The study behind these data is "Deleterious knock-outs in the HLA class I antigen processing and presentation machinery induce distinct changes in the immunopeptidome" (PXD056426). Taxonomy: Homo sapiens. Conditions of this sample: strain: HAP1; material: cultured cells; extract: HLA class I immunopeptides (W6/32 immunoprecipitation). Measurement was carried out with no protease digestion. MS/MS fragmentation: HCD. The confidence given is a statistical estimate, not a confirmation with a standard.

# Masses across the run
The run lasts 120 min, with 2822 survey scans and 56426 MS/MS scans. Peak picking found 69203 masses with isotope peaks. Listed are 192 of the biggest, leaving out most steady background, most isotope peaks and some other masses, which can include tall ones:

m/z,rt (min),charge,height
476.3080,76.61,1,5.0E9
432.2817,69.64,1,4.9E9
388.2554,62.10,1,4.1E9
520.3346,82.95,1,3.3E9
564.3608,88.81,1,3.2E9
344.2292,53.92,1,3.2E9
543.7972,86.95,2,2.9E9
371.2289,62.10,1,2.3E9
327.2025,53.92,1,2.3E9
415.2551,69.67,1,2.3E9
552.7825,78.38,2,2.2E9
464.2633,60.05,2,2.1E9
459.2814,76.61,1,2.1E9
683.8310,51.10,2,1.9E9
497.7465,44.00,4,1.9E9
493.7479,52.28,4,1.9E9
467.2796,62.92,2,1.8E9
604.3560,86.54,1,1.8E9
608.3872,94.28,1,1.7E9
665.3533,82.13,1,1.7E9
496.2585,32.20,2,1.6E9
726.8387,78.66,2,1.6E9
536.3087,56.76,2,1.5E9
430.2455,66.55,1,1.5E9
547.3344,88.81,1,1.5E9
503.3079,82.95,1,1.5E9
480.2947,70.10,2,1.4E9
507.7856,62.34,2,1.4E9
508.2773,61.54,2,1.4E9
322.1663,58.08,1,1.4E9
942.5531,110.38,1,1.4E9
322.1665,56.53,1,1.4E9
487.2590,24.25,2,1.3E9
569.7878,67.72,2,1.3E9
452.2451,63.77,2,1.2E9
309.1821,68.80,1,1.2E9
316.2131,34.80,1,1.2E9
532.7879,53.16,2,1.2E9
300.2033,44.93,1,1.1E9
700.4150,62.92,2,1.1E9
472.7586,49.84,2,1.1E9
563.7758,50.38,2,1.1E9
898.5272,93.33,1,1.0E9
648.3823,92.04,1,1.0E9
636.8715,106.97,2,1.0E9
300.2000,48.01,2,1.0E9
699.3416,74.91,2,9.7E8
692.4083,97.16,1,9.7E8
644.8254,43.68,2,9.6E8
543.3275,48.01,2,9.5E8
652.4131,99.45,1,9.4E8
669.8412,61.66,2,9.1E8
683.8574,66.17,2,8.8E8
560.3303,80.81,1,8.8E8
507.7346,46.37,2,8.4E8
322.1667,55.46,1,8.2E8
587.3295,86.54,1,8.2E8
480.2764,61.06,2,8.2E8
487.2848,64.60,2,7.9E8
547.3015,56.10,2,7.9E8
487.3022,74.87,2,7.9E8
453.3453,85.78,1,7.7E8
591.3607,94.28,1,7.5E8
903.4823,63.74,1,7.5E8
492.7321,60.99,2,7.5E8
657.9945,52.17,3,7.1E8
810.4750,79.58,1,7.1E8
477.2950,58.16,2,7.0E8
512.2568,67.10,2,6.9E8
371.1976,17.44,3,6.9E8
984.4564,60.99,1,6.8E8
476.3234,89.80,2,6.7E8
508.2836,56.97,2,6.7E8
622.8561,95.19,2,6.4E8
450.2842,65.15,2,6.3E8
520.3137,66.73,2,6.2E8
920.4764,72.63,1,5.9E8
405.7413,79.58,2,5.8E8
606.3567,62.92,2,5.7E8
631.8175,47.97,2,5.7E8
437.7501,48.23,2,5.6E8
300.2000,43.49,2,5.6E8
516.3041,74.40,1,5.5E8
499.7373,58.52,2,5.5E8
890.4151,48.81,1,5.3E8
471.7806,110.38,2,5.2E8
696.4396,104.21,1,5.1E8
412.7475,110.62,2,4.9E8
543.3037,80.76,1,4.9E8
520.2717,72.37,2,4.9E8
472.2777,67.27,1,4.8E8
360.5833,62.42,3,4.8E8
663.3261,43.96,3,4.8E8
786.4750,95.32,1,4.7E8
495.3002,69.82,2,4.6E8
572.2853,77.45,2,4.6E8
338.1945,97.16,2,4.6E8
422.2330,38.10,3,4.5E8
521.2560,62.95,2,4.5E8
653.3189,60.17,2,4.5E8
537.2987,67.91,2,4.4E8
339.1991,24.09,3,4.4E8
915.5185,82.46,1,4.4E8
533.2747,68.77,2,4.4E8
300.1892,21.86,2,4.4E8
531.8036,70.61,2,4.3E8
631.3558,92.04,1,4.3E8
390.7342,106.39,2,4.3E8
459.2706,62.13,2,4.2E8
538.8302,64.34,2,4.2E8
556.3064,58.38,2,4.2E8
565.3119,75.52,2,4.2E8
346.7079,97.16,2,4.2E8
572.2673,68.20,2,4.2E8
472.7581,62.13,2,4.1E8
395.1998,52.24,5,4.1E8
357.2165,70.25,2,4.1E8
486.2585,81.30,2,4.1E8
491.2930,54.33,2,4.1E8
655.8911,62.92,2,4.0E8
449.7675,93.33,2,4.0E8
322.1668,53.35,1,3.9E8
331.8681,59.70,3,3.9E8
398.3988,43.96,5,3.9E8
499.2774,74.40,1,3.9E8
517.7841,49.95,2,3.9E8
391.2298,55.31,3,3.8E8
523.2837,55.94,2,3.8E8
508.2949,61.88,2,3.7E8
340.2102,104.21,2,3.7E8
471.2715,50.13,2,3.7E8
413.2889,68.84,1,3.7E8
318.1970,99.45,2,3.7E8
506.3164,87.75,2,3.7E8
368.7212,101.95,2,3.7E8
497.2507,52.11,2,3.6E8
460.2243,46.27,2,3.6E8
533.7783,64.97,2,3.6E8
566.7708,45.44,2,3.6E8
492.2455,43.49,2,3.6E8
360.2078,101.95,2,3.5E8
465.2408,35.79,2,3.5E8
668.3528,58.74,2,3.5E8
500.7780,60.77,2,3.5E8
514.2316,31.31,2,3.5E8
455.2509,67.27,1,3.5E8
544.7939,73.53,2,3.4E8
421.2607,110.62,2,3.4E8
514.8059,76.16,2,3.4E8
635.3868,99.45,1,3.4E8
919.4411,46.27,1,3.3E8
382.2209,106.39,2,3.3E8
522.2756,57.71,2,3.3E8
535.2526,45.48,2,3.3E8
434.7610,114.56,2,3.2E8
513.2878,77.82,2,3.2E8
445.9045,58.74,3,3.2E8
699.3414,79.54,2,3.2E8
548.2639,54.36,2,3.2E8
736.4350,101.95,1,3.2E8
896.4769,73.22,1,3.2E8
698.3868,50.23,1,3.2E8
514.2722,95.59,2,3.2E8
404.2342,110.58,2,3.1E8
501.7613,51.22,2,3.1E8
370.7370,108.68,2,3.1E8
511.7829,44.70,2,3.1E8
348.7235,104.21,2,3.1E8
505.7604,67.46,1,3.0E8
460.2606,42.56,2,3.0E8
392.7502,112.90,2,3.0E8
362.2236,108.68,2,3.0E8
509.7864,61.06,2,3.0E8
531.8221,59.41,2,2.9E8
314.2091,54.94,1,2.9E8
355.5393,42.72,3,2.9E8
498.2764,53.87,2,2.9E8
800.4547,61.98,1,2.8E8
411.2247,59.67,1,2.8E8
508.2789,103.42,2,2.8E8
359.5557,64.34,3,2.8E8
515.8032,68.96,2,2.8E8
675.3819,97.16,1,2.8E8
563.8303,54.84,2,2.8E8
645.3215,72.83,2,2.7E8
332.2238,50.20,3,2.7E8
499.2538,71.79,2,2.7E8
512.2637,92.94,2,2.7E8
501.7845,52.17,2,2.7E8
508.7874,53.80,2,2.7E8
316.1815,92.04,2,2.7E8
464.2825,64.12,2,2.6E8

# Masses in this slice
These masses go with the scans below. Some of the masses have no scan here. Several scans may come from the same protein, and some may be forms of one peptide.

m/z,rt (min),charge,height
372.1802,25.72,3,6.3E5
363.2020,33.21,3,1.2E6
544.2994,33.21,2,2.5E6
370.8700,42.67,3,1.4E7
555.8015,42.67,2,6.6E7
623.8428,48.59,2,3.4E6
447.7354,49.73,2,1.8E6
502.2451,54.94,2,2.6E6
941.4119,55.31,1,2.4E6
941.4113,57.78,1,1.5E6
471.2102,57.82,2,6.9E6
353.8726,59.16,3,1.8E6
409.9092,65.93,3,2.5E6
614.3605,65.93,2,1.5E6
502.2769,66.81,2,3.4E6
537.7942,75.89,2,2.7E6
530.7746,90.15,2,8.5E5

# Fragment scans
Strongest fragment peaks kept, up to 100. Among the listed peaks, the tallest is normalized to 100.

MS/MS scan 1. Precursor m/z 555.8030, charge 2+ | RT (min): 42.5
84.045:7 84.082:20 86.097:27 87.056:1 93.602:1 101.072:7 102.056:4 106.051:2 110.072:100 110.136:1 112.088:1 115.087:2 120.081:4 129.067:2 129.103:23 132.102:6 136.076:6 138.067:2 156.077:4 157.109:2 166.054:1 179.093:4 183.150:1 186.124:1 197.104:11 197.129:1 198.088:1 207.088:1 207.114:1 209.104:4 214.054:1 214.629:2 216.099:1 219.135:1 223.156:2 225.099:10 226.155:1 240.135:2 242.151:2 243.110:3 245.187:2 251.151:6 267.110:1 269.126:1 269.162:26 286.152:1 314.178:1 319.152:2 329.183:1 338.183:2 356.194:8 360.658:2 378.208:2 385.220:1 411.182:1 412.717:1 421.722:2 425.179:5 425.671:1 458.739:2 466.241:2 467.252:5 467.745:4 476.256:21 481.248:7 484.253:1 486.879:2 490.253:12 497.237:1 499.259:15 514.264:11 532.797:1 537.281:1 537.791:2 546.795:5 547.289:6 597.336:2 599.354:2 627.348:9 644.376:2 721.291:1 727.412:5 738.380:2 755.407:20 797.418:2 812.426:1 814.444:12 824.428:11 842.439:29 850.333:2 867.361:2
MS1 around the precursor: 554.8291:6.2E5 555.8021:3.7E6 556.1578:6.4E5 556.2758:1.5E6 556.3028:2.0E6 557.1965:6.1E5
Call: REVEIQSHL, probability 0.99
Assignments: 84.045 is imm. E-H2O | 86.097 is imm. L/I | 101.072 is imm. Q | 102.056 is imm. E | 110.072 is imm. H | 112.088 is imm. R-NH3 | 132.102 is y1 | 197.104 is int SH-CO | 198.088 is int QS-H2O | 207.088 is int SH-H2O | 216.099 is int QS | 225.099 is int SH | 242.151 is int IQ | 251.151 is y2-H2O | 269.126 is b2-NH3 | 269.162 is y2 | 286.152 is b2 | 314.178 is b5++ | 329.183 is int IQS | 338.183 is y3-H2O | 356.194 is y3 | 378.208 is b6++ | 385.220 is b3 | 412.717 is b7-H2O++ | 421.722 is b7++ | 466.241 is y4-H2O | 481.248 is b8-H2O++ | 484.253 is y4 | 490.253 is b8++ | 497.237 is b4-NH3 | 514.264 is b4 | 546.795 is precursor-H2O++ | 547.289 is precursor-NH3++ | 597.336 is y5 | 599.354 is a5 | 627.348 is b5 | 727.412 is a6 | 738.380 is b6-NH3 | 755.407 is b6 | 814.444 is a7 | 824.428 is b7-H2O | 842.439 is b7

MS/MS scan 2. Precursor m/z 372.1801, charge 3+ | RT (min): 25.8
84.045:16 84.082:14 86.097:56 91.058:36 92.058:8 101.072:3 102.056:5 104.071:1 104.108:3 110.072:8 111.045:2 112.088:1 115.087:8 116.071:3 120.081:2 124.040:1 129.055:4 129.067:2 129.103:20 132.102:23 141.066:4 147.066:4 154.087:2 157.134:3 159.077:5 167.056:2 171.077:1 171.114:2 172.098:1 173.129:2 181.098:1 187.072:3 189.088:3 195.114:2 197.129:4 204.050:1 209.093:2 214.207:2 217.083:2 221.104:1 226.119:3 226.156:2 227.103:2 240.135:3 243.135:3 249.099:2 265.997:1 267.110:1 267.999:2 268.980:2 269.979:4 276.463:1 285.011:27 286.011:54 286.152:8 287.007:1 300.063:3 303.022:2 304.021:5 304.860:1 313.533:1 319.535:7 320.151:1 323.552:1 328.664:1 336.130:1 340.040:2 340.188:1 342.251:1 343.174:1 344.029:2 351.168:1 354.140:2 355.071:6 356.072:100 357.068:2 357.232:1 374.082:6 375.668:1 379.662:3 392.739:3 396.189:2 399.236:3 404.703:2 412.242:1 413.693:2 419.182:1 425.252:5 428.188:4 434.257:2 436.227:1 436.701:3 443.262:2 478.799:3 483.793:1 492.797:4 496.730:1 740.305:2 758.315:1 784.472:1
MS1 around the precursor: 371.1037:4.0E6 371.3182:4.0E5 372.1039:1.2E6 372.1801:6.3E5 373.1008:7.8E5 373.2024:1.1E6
Call: SEHM(+15.99)KEPQL, probability 0.99
Assignments: 84.045 is imm. E-H2O | 84.082 is imm. K-NH3 | 86.097 is imm. L/I | 101.072 is imm. Q | 102.056 is imm. E | 110.072 is imm. H | 132.102 is y1 | 189.088 is a2 | 217.083 is b2 | 243.135 is y2-NH3 | 336.130 is b3-H2O | 340.188 is y3-NH3 | 354.140 is b3 | 379.662 is b6++ | 419.182 is b7-H2O++ | 428.188 is b7++ | 740.305 is b6-H2O | 758.315 is b6

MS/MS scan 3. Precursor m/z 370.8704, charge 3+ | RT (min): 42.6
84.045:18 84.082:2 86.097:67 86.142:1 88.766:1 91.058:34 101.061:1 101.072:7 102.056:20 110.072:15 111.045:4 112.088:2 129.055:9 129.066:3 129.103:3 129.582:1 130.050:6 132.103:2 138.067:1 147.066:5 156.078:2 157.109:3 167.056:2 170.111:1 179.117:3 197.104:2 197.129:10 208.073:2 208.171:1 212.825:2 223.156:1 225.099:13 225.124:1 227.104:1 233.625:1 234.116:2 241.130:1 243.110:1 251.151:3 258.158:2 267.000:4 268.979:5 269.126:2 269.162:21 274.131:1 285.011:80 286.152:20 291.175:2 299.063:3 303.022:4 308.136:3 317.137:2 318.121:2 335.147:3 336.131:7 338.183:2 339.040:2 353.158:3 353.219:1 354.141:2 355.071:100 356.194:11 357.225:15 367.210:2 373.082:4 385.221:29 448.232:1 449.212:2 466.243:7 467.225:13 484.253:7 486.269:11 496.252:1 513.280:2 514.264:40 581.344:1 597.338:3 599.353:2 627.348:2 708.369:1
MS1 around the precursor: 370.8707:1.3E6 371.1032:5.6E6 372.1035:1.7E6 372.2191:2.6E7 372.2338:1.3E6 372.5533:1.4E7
Same neutral mass as scan 1, at another charge and at about the same time. Recurring here: that scan's b3, b4, b5, y1, y2, y3, y4 and y5.
Call: REVEIQSHL, probability 0.99
Assignments: 84.045 is imm. E-H2O | 86.097 is imm. L/I | 101.072 is imm. Q | 102.056 is imm. E | 110.072 is imm. H | 112.088 is imm. R-NH3 | 132.103 is y1 | 233.625 is y4-H2O++ | 234.116 is y4-NH3++ | 251.151 is y2-H2O | 258.158 is a2 | 269.126 is b2-NH3 | 269.162 is y2 | 286.152 is b2 | 335.147 is int QSH-H2O | 338.183 is y3-H2O | 353.158 is int QSH | 356.194 is y3 | 357.225 is a3 | 367.210 is b3-H2O | 385.221 is b3 | 466.243 is y4-H2O | 467.225 is y4-NH3 | 484.253 is y4 | 486.269 is a4 | 496.252 is b4-H2O | 514.264 is b4 | 597.338 is y5 | 599.353 is a5 | 627.348 is b5 | 708.369 is y6-H2O

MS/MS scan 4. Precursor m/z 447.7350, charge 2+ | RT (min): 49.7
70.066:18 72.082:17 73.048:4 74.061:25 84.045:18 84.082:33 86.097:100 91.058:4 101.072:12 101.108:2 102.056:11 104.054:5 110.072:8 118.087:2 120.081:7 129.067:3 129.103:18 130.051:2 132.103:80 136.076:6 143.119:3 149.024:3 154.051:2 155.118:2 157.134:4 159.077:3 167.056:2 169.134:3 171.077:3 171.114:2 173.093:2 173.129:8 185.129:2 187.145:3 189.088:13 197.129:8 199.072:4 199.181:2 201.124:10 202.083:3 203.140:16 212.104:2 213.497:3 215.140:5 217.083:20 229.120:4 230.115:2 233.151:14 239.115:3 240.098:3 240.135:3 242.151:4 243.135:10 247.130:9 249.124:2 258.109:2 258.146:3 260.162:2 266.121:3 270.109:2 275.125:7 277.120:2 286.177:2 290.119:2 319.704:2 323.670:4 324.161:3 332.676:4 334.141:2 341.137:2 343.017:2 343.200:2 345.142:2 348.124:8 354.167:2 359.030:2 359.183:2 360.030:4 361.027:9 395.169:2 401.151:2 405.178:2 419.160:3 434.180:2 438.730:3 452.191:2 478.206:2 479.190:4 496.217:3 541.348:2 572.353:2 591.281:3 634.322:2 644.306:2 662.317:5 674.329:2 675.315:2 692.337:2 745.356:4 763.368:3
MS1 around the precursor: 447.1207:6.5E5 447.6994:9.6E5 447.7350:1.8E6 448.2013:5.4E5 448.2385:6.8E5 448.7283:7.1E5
Call: KEFEGATL, probability 0.80
Assignments: 74.061 is imm. T | 84.045 is imm. E-H2O | 84.082 is imm. K-NH3 | 86.097 is imm. L/I | 101.108 is a1 | 102.056 is imm. E | 120.081 is imm. F | 132.103 is y1 | 212.104 is int GAT-H2O | 215.140 is y2-H2O | 230.115 is int GAT | 233.151 is y2 | 240.098 is int EGA-H2O | 240.135 is b2-H2O | 258.109 is int EGA | 258.146 is b2 | 286.177 is y3-H2O | 334.141 is int FEG | 343.200 is y4-H2O | 405.178 is int FEGA | 438.730 is precursor-H2O++ | 591.281 is b5 | 634.322 is a6 | 644.306 is b6-H2O | 662.317 is b6 | 745.356 is b7-H2O | 763.368 is b7

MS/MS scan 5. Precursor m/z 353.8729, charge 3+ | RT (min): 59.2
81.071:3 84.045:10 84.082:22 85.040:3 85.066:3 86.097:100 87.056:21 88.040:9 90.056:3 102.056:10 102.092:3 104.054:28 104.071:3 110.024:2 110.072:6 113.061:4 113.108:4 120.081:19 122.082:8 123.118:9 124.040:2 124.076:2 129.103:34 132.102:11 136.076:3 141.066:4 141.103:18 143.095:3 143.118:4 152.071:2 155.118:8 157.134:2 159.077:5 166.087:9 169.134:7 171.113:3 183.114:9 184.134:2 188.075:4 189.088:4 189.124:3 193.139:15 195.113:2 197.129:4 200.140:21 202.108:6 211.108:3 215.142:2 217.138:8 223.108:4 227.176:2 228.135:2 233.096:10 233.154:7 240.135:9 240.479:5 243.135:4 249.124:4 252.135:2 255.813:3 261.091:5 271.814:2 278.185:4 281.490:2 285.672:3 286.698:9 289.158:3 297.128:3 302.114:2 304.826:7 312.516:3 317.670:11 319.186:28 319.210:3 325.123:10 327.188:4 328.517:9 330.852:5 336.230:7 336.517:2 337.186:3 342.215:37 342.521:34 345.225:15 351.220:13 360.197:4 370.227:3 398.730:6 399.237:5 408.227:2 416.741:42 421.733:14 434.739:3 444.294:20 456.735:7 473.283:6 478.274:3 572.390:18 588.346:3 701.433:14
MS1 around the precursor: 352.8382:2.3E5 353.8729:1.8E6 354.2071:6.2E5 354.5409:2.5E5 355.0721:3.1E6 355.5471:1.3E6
Call: NLMEKVRGL, probability 0.99
Assignments: 84.045 is imm. E-H2O | 84.082 is imm. K-NH3 | 86.097 is imm. L/I | 87.056 is a1 | 102.056 is imm. E | 104.054 is imm. M | 132.102 is y1 | 171.113 is y2-H2O | 189.124 is y2 | 200.140 is a2 | 211.108 is b2-NH3 | 228.135 is b2 | 233.096 is int ME-CO | 261.091 is int ME | 278.185 is y5-NH3++ | 286.698 is y5++ | 342.215 is y6-H2O++ | 345.225 is y3 | 351.220 is y6++ | 408.227 is y7-NH3++ | 416.741 is y7++ | 444.294 is y4 | 473.283 is y8++ | 572.390 is y5 | 701.433 is y6

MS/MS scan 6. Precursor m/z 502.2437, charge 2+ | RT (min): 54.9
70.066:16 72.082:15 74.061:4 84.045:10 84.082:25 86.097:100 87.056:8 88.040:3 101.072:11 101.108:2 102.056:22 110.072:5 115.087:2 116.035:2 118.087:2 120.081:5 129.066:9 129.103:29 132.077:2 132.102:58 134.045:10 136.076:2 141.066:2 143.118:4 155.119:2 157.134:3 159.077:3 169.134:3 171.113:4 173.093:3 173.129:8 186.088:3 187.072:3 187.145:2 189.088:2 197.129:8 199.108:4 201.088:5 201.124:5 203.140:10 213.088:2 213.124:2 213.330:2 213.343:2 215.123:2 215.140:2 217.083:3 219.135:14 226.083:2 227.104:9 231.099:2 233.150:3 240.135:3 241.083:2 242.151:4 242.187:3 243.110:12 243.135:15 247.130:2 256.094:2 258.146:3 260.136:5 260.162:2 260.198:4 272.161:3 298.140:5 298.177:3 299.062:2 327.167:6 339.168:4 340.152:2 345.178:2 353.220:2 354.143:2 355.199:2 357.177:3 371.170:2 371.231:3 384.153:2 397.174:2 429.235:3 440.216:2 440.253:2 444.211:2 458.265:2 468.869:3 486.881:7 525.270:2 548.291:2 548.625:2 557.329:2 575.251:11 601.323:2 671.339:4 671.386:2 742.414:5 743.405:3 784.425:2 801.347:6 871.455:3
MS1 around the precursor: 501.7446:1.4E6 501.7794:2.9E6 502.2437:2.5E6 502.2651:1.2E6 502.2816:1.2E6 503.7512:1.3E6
Call: KEDAMPEAL, probability 0.99
Assignments: 70.066 is imm. P | 84.045 is imm. E-H2O | 84.082 is imm. K-NH3 | 86.097 is imm. L/I | 88.040 is imm. D | 101.108 is a1 | 102.056 is imm. E | 132.102 is y1 | 203.140 is y2 | 240.135 is b2-H2O | 258.146 is b2 | 298.140 is int PEA | 345.178 is a3 | 429.235 is y4 | 444.211 is b4 | 575.251 is b5 | 801.347 is b7

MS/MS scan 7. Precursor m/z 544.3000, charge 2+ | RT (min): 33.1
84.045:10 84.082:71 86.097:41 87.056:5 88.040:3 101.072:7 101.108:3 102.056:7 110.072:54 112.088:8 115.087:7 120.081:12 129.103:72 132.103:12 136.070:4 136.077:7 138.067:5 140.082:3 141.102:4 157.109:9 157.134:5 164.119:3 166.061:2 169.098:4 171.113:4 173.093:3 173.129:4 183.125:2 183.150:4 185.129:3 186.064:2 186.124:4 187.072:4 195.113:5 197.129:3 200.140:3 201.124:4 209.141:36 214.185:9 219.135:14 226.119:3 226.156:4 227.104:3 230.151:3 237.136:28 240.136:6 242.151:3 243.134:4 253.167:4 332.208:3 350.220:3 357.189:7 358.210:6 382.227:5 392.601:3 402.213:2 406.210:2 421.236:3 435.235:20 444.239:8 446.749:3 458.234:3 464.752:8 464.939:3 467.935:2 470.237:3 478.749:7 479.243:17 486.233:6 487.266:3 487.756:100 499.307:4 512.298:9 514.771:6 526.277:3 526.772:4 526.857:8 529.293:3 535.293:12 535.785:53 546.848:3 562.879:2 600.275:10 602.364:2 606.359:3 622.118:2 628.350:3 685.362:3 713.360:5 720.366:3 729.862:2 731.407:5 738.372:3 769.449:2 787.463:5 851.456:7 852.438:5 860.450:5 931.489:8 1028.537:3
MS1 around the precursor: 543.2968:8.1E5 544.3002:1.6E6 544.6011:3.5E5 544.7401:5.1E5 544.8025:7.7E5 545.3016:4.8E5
Call: RAEENIRSL, probability 0.99
Assignments: 84.045 is imm. E-H2O | 86.097 is imm. L/I | 87.056 is imm. N | 102.056 is imm. E | 112.088 is imm. R-NH3 | 132.103 is y1 | 201.124 is y2-H2O | 219.135 is y2 | 357.189 is b3 | 358.210 is y3-NH3 | 435.235 is b7++ | 458.234 is a4 | 470.237 is b8-NH3++ | 478.749 is b8++ | 486.233 is b4 | 535.293 is precursor-H2O++ | 535.785 is precursor-NH3++ | 600.275 is b5 | 602.364 is y5 | 685.362 is a6 | 713.360 is b6 | 731.407 is y6 | 851.456 is b7-H2O | 852.438 is b7-NH3 | 860.450 is y7 | 931.489 is y8

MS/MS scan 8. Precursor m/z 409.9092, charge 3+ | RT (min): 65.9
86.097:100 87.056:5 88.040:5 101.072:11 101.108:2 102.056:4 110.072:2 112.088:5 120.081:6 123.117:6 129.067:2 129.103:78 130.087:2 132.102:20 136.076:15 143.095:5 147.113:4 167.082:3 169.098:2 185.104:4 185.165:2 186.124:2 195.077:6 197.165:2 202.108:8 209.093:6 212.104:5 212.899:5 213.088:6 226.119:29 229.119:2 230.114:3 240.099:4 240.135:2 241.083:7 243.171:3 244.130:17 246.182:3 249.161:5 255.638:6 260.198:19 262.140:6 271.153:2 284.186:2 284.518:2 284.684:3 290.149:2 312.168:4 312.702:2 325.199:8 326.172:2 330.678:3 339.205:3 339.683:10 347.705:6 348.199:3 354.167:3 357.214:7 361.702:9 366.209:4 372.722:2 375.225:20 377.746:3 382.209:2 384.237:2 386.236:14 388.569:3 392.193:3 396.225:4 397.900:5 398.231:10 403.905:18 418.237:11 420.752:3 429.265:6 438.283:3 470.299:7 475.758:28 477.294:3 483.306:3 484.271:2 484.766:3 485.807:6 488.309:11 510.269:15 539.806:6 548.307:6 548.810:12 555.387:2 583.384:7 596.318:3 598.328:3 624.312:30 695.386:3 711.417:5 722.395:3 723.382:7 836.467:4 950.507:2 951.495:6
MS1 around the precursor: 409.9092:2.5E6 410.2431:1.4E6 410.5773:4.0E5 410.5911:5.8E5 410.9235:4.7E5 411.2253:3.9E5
Call: QELRNVIDKL, probability 0.99
Assignments: 86.097 is imm. L/I | 87.056 is imm. N | 88.040 is imm. D | 101.072 is a1 | 101.108 is imm. K | 102.056 is imm. E | 112.088 is imm. R-NH3 | 132.102 is y1 | 229.119 is int ID | 230.114 is a2 | 240.099 is b2-H2O | 241.083 is b2-NH3 | 243.171 is y2-NH3 | 244.130 is int DK | 255.638 is b4-NH3++ | 260.198 is y2 | 271.153 is int RN | 312.168 is b5-H2O++ | 354.167 is b3-NH3 | 357.214 is y3-H2O | 361.702 is b6-H2O++ | 375.225 is y3 | 384.237 is int LRN | 403.905 is precursor-H2O+++ | 420.752 is y7-NH3++ | 429.265 is y7++ | 470.299 is y4-H2O | 475.758 is b8-H2O++ | 477.294 is y8-NH3++ | 483.306 is int LRNV | 484.766 is b8++ | 485.807 is y8++ | 488.309 is y4 | 510.269 is b4-NH3 | 539.806 is b9-H2O++ | 548.810 is b9++ | 624.312 is b5-NH3 | 722.395 is b6-H2O | 723.382 is b6-NH3 | 836.467 is b7-NH3 | 950.507 is b8-H2O | 951.495 is b8-NH3

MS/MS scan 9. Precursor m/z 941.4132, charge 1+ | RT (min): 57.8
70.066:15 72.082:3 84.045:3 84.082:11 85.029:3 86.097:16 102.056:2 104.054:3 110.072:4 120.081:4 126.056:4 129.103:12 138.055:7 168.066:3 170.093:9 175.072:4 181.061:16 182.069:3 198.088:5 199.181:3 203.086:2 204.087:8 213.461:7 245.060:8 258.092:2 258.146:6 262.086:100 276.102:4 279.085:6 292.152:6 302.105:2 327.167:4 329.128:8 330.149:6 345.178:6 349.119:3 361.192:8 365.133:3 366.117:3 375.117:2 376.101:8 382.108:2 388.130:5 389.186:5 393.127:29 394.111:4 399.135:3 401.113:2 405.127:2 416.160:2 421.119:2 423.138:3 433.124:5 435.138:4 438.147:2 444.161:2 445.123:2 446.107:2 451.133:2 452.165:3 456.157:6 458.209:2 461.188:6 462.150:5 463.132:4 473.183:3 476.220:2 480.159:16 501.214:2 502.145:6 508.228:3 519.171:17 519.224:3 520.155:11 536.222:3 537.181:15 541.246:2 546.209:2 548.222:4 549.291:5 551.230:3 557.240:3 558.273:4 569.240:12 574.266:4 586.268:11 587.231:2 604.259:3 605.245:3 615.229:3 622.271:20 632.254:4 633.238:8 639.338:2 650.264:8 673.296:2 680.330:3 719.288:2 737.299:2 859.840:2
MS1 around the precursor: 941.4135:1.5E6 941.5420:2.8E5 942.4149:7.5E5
Call: NM(+15.99)MSGISSV, probability 0.99
Assignments: 72.082 is imm. V | 86.097 is imm. L/I | 104.054 is imm. M | 175.072 is int SS | 198.088 is b2-CH4SO | 258.092 is int MSG-H2O | 258.146 is int SGI | 262.086 is b2 | 276.102 is int MSG | 279.085 is int M(+15.99)M | 292.152 is y3 | 329.128 is b3-CH4SO | 345.178 is int SGIS | 365.133 is a3 | 366.117 is int M(+15.99)MS | 389.186 is int MSGI | 393.127 is b3 | 416.160 is b4-CH4SO | 423.138 is int M(+15.99)MSG | 452.165 is a4 | 462.150 is b4-H2O | 463.132 is b4-NH3 | 473.183 is b5-CH4SO | 480.159 is b4 | 519.171 is b5-H2O | 520.155 is b5-NH3 | 537.181 is b5 | 549.291 is y6 | 586.268 is b6-CH4SO | 622.271 is a6 | 632.254 is b6-H2O | 633.238 is b6-NH3 | 650.264 is b6 | 673.296 is b7-CH4SO | 680.330 is y7 | 719.288 is b7-H2O | 737.299 is b7

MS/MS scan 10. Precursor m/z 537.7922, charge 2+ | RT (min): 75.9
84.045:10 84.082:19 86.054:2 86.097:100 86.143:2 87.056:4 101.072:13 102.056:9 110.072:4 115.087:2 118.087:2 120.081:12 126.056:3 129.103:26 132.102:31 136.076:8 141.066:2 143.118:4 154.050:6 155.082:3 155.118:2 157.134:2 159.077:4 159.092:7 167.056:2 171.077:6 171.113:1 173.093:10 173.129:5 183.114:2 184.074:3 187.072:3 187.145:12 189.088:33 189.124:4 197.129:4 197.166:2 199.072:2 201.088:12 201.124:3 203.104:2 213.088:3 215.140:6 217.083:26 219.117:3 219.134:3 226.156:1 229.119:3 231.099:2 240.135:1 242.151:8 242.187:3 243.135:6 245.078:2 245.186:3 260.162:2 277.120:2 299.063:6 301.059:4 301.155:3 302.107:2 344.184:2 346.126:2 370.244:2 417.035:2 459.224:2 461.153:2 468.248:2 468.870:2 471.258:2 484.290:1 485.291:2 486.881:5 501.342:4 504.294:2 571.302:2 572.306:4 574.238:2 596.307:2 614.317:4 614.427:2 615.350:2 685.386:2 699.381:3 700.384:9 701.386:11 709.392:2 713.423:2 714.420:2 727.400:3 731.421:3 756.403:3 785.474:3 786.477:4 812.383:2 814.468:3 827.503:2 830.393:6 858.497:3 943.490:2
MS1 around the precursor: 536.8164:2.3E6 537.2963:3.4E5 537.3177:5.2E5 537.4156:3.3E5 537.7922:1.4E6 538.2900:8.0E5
Call: SEEDLKQLL, probability 0.99
Assignments: 84.045 is imm. E-H2O | 84.082 is imm. K-NH3 | 86.097 is imm. L/I | 101.072 is imm. Q | 102.056 is imm. E | 132.102 is y1 | 189.088 is a2 | 199.072 is b2-H2O | 217.083 is b2 | 245.186 is y2 | 346.126 is b3 | 370.244 is int LKQ | 461.153 is b4 | 501.342 is y4 | 574.238 is b5 | 614.427 is y5 | 812.383 is b7-H2O | 830.393 is b7 | 858.497 is y7

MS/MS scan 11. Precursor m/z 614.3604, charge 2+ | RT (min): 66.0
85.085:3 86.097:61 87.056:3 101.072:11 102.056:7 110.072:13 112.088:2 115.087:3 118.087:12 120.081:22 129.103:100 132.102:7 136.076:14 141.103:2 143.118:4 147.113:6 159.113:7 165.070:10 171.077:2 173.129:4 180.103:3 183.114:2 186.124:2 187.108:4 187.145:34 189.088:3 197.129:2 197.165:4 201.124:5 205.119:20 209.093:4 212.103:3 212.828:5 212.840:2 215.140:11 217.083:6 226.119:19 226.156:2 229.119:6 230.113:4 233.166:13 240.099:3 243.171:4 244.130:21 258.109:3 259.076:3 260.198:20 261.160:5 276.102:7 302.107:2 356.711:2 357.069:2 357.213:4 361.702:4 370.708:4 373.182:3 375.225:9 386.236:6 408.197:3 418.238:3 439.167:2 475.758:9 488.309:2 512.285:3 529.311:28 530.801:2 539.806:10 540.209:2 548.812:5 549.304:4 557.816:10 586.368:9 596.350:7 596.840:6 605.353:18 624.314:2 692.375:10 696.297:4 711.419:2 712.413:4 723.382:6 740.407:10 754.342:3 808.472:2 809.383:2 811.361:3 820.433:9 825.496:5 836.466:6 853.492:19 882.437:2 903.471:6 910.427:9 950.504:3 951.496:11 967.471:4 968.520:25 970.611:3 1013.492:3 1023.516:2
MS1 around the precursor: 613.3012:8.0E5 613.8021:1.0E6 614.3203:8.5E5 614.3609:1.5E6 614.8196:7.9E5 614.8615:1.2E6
The same neutral mass as scan 8, at another charge and at about the same time. Shared peaks include scan 8's b9++, y1, y2, y3 and y4.
Call: QELRNVIDKL, probability 0.99
Assignments: 86.097 is imm. L/I | 87.056 is imm. N | 101.072 is a1 | 102.056 is imm. E | 112.088 is imm. R-NH3 | 132.102 is y1 | 230.113 is a2 | 240.099 is b2-H2O | 243.171 is y2-NH3 | 258.109 is b2 | 260.198 is y2 | 357.213 is y3-H2O | 361.702 is b6-H2O++ | 370.708 is b6++ | 375.225 is y3 | 475.758 is b8-H2O++ | 488.309 is y4 | 539.806 is b9-H2O++ | 548.812 is b9++ | 605.353 is precursor-H2O++ | 624.314 is b5-NH3 | 712.413 is a6 | 723.382 is b6-NH3 | 740.407 is b6 | 825.496 is a7 | 836.466 is b7-NH3 | 853.492 is b7 | 950.504 is b8-H2O | 951.496 is b8-NH3 | 968.520 is b8 | 970.611 is y8
Probable co-eluting peptide: FLM(+15.99)QYPGRSL, 2+, precursor 614.32. Ions: 261.160 is b2 | 408.197 is b3 | 529.311 is y5 | 692.375 is y6 | 820.433 is y7 | 967.471 is y8

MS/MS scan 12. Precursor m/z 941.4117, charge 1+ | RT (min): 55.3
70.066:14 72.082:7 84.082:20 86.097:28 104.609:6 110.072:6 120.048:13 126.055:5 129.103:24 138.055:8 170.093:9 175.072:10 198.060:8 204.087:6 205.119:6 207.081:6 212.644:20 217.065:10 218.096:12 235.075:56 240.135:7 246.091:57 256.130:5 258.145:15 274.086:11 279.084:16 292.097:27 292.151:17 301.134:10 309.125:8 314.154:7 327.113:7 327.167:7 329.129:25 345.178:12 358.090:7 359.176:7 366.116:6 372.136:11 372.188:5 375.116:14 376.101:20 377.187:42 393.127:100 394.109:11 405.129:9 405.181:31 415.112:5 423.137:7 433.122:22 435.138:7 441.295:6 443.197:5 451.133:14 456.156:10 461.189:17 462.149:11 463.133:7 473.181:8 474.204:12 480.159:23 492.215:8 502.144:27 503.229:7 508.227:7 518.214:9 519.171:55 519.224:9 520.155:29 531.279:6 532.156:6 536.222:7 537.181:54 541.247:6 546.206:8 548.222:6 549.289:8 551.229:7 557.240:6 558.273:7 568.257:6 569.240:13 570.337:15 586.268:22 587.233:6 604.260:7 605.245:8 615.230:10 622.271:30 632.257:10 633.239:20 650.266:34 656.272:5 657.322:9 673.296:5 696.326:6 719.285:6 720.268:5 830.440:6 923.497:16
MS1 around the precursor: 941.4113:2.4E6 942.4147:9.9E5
The same precursor as scan 9, but 3 min earlier. A modification may sit on another residue here, which would move the fragments between the two sites. Recurring here: that scan's b3, b4, b5, b6, y3 and y6.
Call: NMM(+15.99)SGISSV, probability 0.99
Assignments: 72.082 is imm. V | 86.097 is imm. L/I | 205.119 is y2 | 218.096 is a2 | 240.135 is int SGI-H2O | 246.091 is b2 | 258.145 is int SGI | 274.086 is int M(+15.99)SG-H2O | 292.097 is int M(+15.99)SG | 292.151 is y3 | 329.129 is b3-CH4SO | 345.178 is int SGIS | 366.116 is int MM(+15.99)S | 393.127 is b3 | 405.181 is int M(+15.99)SGI | 423.137 is int MM(+15.99)SG | 462.149 is b4-H2O | 463.133 is b4-NH3 | 473.181 is b5-CH4SO | 480.159 is b4 | 519.171 is b5-H2O | 520.155 is b5-NH3 | 531.279 is y6-H2O | 537.181 is b5 | 549.289 is y6 | 586.268 is b6-CH4SO | 622.271 is a6 | 632.257 is b6-H2O | 633.239 is b6-NH3 | 650.266 is b6 | 673.296 is b7-CH4SO | 696.326 is y7 | 719.285 is b7-H2O | 720.268 is b7-NH3

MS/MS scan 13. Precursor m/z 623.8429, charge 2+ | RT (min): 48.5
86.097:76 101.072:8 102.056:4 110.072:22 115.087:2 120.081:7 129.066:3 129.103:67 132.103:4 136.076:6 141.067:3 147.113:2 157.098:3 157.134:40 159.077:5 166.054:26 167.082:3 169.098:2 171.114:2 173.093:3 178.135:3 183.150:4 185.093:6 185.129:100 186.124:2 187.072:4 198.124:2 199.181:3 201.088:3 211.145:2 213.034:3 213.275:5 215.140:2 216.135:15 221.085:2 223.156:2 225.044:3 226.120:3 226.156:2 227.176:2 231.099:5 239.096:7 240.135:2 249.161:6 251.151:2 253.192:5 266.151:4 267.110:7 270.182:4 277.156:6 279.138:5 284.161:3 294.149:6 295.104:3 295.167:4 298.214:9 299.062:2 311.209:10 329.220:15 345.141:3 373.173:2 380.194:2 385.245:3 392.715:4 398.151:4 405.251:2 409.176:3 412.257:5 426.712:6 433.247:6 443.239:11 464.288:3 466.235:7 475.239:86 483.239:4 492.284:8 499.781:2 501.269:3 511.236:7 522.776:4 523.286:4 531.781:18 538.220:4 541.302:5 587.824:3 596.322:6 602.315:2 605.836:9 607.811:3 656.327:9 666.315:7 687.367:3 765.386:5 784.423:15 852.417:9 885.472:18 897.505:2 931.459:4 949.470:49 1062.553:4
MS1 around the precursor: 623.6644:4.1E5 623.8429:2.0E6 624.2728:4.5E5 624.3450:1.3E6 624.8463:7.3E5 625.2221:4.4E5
Call: ALLPSVKEDKM(+15.99), probability 0.99
Assignments: 86.097 is imm. L/I | 102.056 is imm. E | 157.098 is int PS-CO | 157.134 is a2 | 166.054 is y1 | 167.082 is int PS-H2O | 183.150 is int LP-CO | 185.093 is int PS | 185.129 is b2 | 199.181 is int LL-CO | 211.145 is int LP | 227.176 is int LL | 266.151 is int PSV-H2O | 284.161 is int PSV | 294.149 is y2 | 298.214 is b3 | 373.173 is int KED | 409.176 is y3 | 412.257 is int PSVK | 426.712 is y7++ | 443.239 is y8-CH4SO++ | 464.288 is b5-H2O | 466.235 is y8-H2O++ | 475.239 is y8++ | 499.781 is y9-CH4SO++ | 501.269 is int KEDK | 522.776 is y9-H2O++ | 531.781 is y9++ | 538.220 is y4 | 541.302 is int PSVKE | 602.315 is y5-CH4SO | 656.327 is int PSVKED | 666.315 is y5 | 765.386 is y6 | 852.417 is y7 | 885.472 is y8-CH4SO | 931.459 is y8-H2O | 949.470 is y8 | 1062.553 is y9

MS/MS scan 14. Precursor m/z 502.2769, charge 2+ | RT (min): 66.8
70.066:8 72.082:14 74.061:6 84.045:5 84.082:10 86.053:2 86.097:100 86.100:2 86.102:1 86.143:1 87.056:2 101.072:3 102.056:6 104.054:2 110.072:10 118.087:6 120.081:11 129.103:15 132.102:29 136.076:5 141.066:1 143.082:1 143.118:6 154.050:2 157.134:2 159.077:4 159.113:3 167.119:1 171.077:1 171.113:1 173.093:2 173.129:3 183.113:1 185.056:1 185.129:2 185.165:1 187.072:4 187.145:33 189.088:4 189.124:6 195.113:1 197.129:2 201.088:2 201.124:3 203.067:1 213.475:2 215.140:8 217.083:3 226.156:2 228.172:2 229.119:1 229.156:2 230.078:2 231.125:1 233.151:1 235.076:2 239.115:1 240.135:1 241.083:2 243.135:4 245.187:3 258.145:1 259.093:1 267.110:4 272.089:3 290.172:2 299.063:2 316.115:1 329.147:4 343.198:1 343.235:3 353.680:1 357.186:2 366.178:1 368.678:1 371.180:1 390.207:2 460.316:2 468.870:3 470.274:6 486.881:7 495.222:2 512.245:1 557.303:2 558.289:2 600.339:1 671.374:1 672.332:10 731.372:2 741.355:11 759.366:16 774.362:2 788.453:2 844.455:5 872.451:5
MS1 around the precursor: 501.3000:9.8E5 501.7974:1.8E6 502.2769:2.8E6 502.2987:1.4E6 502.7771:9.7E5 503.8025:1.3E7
Call: no peptide assigned

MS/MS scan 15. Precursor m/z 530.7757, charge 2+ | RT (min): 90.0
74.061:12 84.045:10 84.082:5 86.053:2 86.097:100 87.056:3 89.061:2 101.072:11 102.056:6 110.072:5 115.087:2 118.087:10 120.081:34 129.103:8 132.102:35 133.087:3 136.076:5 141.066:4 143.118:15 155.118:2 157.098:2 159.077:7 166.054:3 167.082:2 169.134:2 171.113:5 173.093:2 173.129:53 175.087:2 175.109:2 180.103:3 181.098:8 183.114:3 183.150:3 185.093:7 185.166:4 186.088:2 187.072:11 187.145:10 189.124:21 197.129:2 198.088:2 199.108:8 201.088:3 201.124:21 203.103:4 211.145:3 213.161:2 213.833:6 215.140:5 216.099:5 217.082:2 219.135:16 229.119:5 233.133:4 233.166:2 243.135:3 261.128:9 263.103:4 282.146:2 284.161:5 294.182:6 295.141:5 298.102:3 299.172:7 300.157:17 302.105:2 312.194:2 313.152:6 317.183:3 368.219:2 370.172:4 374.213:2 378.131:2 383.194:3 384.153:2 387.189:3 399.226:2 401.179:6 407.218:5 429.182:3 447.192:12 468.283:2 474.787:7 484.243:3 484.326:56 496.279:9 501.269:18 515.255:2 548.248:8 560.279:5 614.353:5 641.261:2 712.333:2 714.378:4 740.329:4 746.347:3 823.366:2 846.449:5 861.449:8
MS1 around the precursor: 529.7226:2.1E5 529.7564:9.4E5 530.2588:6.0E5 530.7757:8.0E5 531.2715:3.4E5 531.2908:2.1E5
Call: GELM(+15.99)LPSQGL, probability 0.99
Assignments: 84.045 is imm. E-H2O | 86.097 is imm. L/I | 101.072 is imm. Q | 102.056 is imm. E | 132.102 is y1 | 159.077 is a2 | 171.113 is y2-H2O | 187.072 is b2 | 189.124 is y2 | 282.146 is b3-H2O | 295.141 is int PSQ-H2O | 299.172 is y3-H2O | 300.157 is b3 | 313.152 is int PSQ | 317.183 is y3 | 370.172 is int PSQG | 374.213 is int LM(+15.99)L | 383.194 is b4-CH4SO | 387.189 is y4-NH3 | 429.182 is b4-H2O | 447.192 is b4 | 484.243 is y5-NH3 | 496.279 is b5-CH4SO | 501.269 is y5 | 560.279 is b5 | 614.353 is y6

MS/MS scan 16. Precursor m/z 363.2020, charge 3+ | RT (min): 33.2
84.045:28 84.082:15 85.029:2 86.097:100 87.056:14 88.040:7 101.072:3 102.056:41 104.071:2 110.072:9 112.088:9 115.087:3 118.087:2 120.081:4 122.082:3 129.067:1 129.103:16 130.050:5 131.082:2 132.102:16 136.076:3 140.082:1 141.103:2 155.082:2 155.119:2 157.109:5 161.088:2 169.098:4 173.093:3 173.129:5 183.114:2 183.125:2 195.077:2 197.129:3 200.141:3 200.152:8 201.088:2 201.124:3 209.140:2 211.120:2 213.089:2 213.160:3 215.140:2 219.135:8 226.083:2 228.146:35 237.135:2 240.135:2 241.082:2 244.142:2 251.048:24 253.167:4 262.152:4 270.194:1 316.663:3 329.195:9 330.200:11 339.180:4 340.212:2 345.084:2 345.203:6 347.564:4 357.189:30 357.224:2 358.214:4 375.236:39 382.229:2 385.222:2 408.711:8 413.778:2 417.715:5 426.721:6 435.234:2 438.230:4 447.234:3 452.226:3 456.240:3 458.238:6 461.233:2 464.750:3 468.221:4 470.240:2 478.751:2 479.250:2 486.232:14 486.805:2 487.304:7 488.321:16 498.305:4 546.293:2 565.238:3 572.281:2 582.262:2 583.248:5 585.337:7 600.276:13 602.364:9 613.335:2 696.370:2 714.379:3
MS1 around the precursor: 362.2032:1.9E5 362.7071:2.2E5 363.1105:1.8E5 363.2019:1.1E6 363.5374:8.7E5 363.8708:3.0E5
The same neutral mass as scan 7, at another charge and at about the same time. The peaks in common include that scan's b3, b4, b5, b7++, b8++, y1, y2 and y5.
Call: RAEENIRSL, probability 0.99
Assignments: 84.045 is imm. E-H2O | 86.097 is imm. L/I | 87.056 is imm. N | 102.056 is imm. E | 112.088 is imm. R-NH3 | 132.102 is y1 | 173.093 is int AE-CO | 200.152 is a2 | 201.088 is int AE | 201.124 is y2-H2O | 211.120 is b2-NH3 | 219.135 is y2 | 228.146 is b2 | 244.142 is int RS | 270.194 is int IR | 329.195 is a3 | 339.180 is b3-H2O | 357.189 is b3 | 357.224 is y3-H2O | 358.214 is y3-NH3 | 375.236 is y3 | 426.721 is b7-NH3++ | 435.234 is b7++ | 458.238 is a4 | 468.221 is b4-H2O | 470.240 is b8-NH3++ | 478.751 is b8++ | 479.250 is b8++ M+1 | 486.232 is b4 | 488.321 is y4 | 572.281 is a5 | 582.262 is b5-H2O | 583.248 is b5-NH3 | 585.337 is y5-NH3 | 600.276 is b5 | 602.364 is y5 | 714.379 is y6-NH3

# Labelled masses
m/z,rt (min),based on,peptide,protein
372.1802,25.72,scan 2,SEHM(+15.99)KEPQL,CEP164
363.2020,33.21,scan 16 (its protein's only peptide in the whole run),RAEENIRSL,SLC12A7 (rests on one peptide)
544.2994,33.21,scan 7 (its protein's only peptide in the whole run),RAEENIRSL,SLC12A7 (rests on one peptide)
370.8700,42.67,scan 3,REVEIQSHL,AURKA
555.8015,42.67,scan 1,REVEIQSHL,AURKA
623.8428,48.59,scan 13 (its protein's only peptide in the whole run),ALLPSVKEDKM(+15.99),EXTL2 (rests on one peptide)
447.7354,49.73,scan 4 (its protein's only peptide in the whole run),KEFEGATL (uncertain),"APBB2, if the peptide is right (rests on one peptide)"
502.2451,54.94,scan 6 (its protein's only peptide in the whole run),KEDAMPEAL,FARP1 (rests on one peptide)
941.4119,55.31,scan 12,NMM(+15.99)SGISSV,CSNK2A1
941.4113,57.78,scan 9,NM(+15.99)MSGISSV,CSNK2A1
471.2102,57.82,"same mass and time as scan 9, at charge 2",NM(+15.99)MSGISSV,CSNK2A1
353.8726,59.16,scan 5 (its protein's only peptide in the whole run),NLMEKVRGL,LIN52 (rests on one peptide)
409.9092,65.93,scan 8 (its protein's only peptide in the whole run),QELRNVIDKL,CHERP (rests on one peptide)
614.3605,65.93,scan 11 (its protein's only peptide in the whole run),QELRNVIDKL,CHERP (rests on one peptide)
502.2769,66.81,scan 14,unknown,-
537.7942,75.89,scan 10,SEEDLKQLL,NADK2
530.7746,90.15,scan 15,GELM(+15.99)LPSQGL,CEP164

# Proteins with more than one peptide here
- Scans 2 and 15: 2 peptides of Centrosomal protein of 164 kDa (CEP164, Q9UPV0). These scans cover residues 180-189 and 389-397 of its 1460 residues.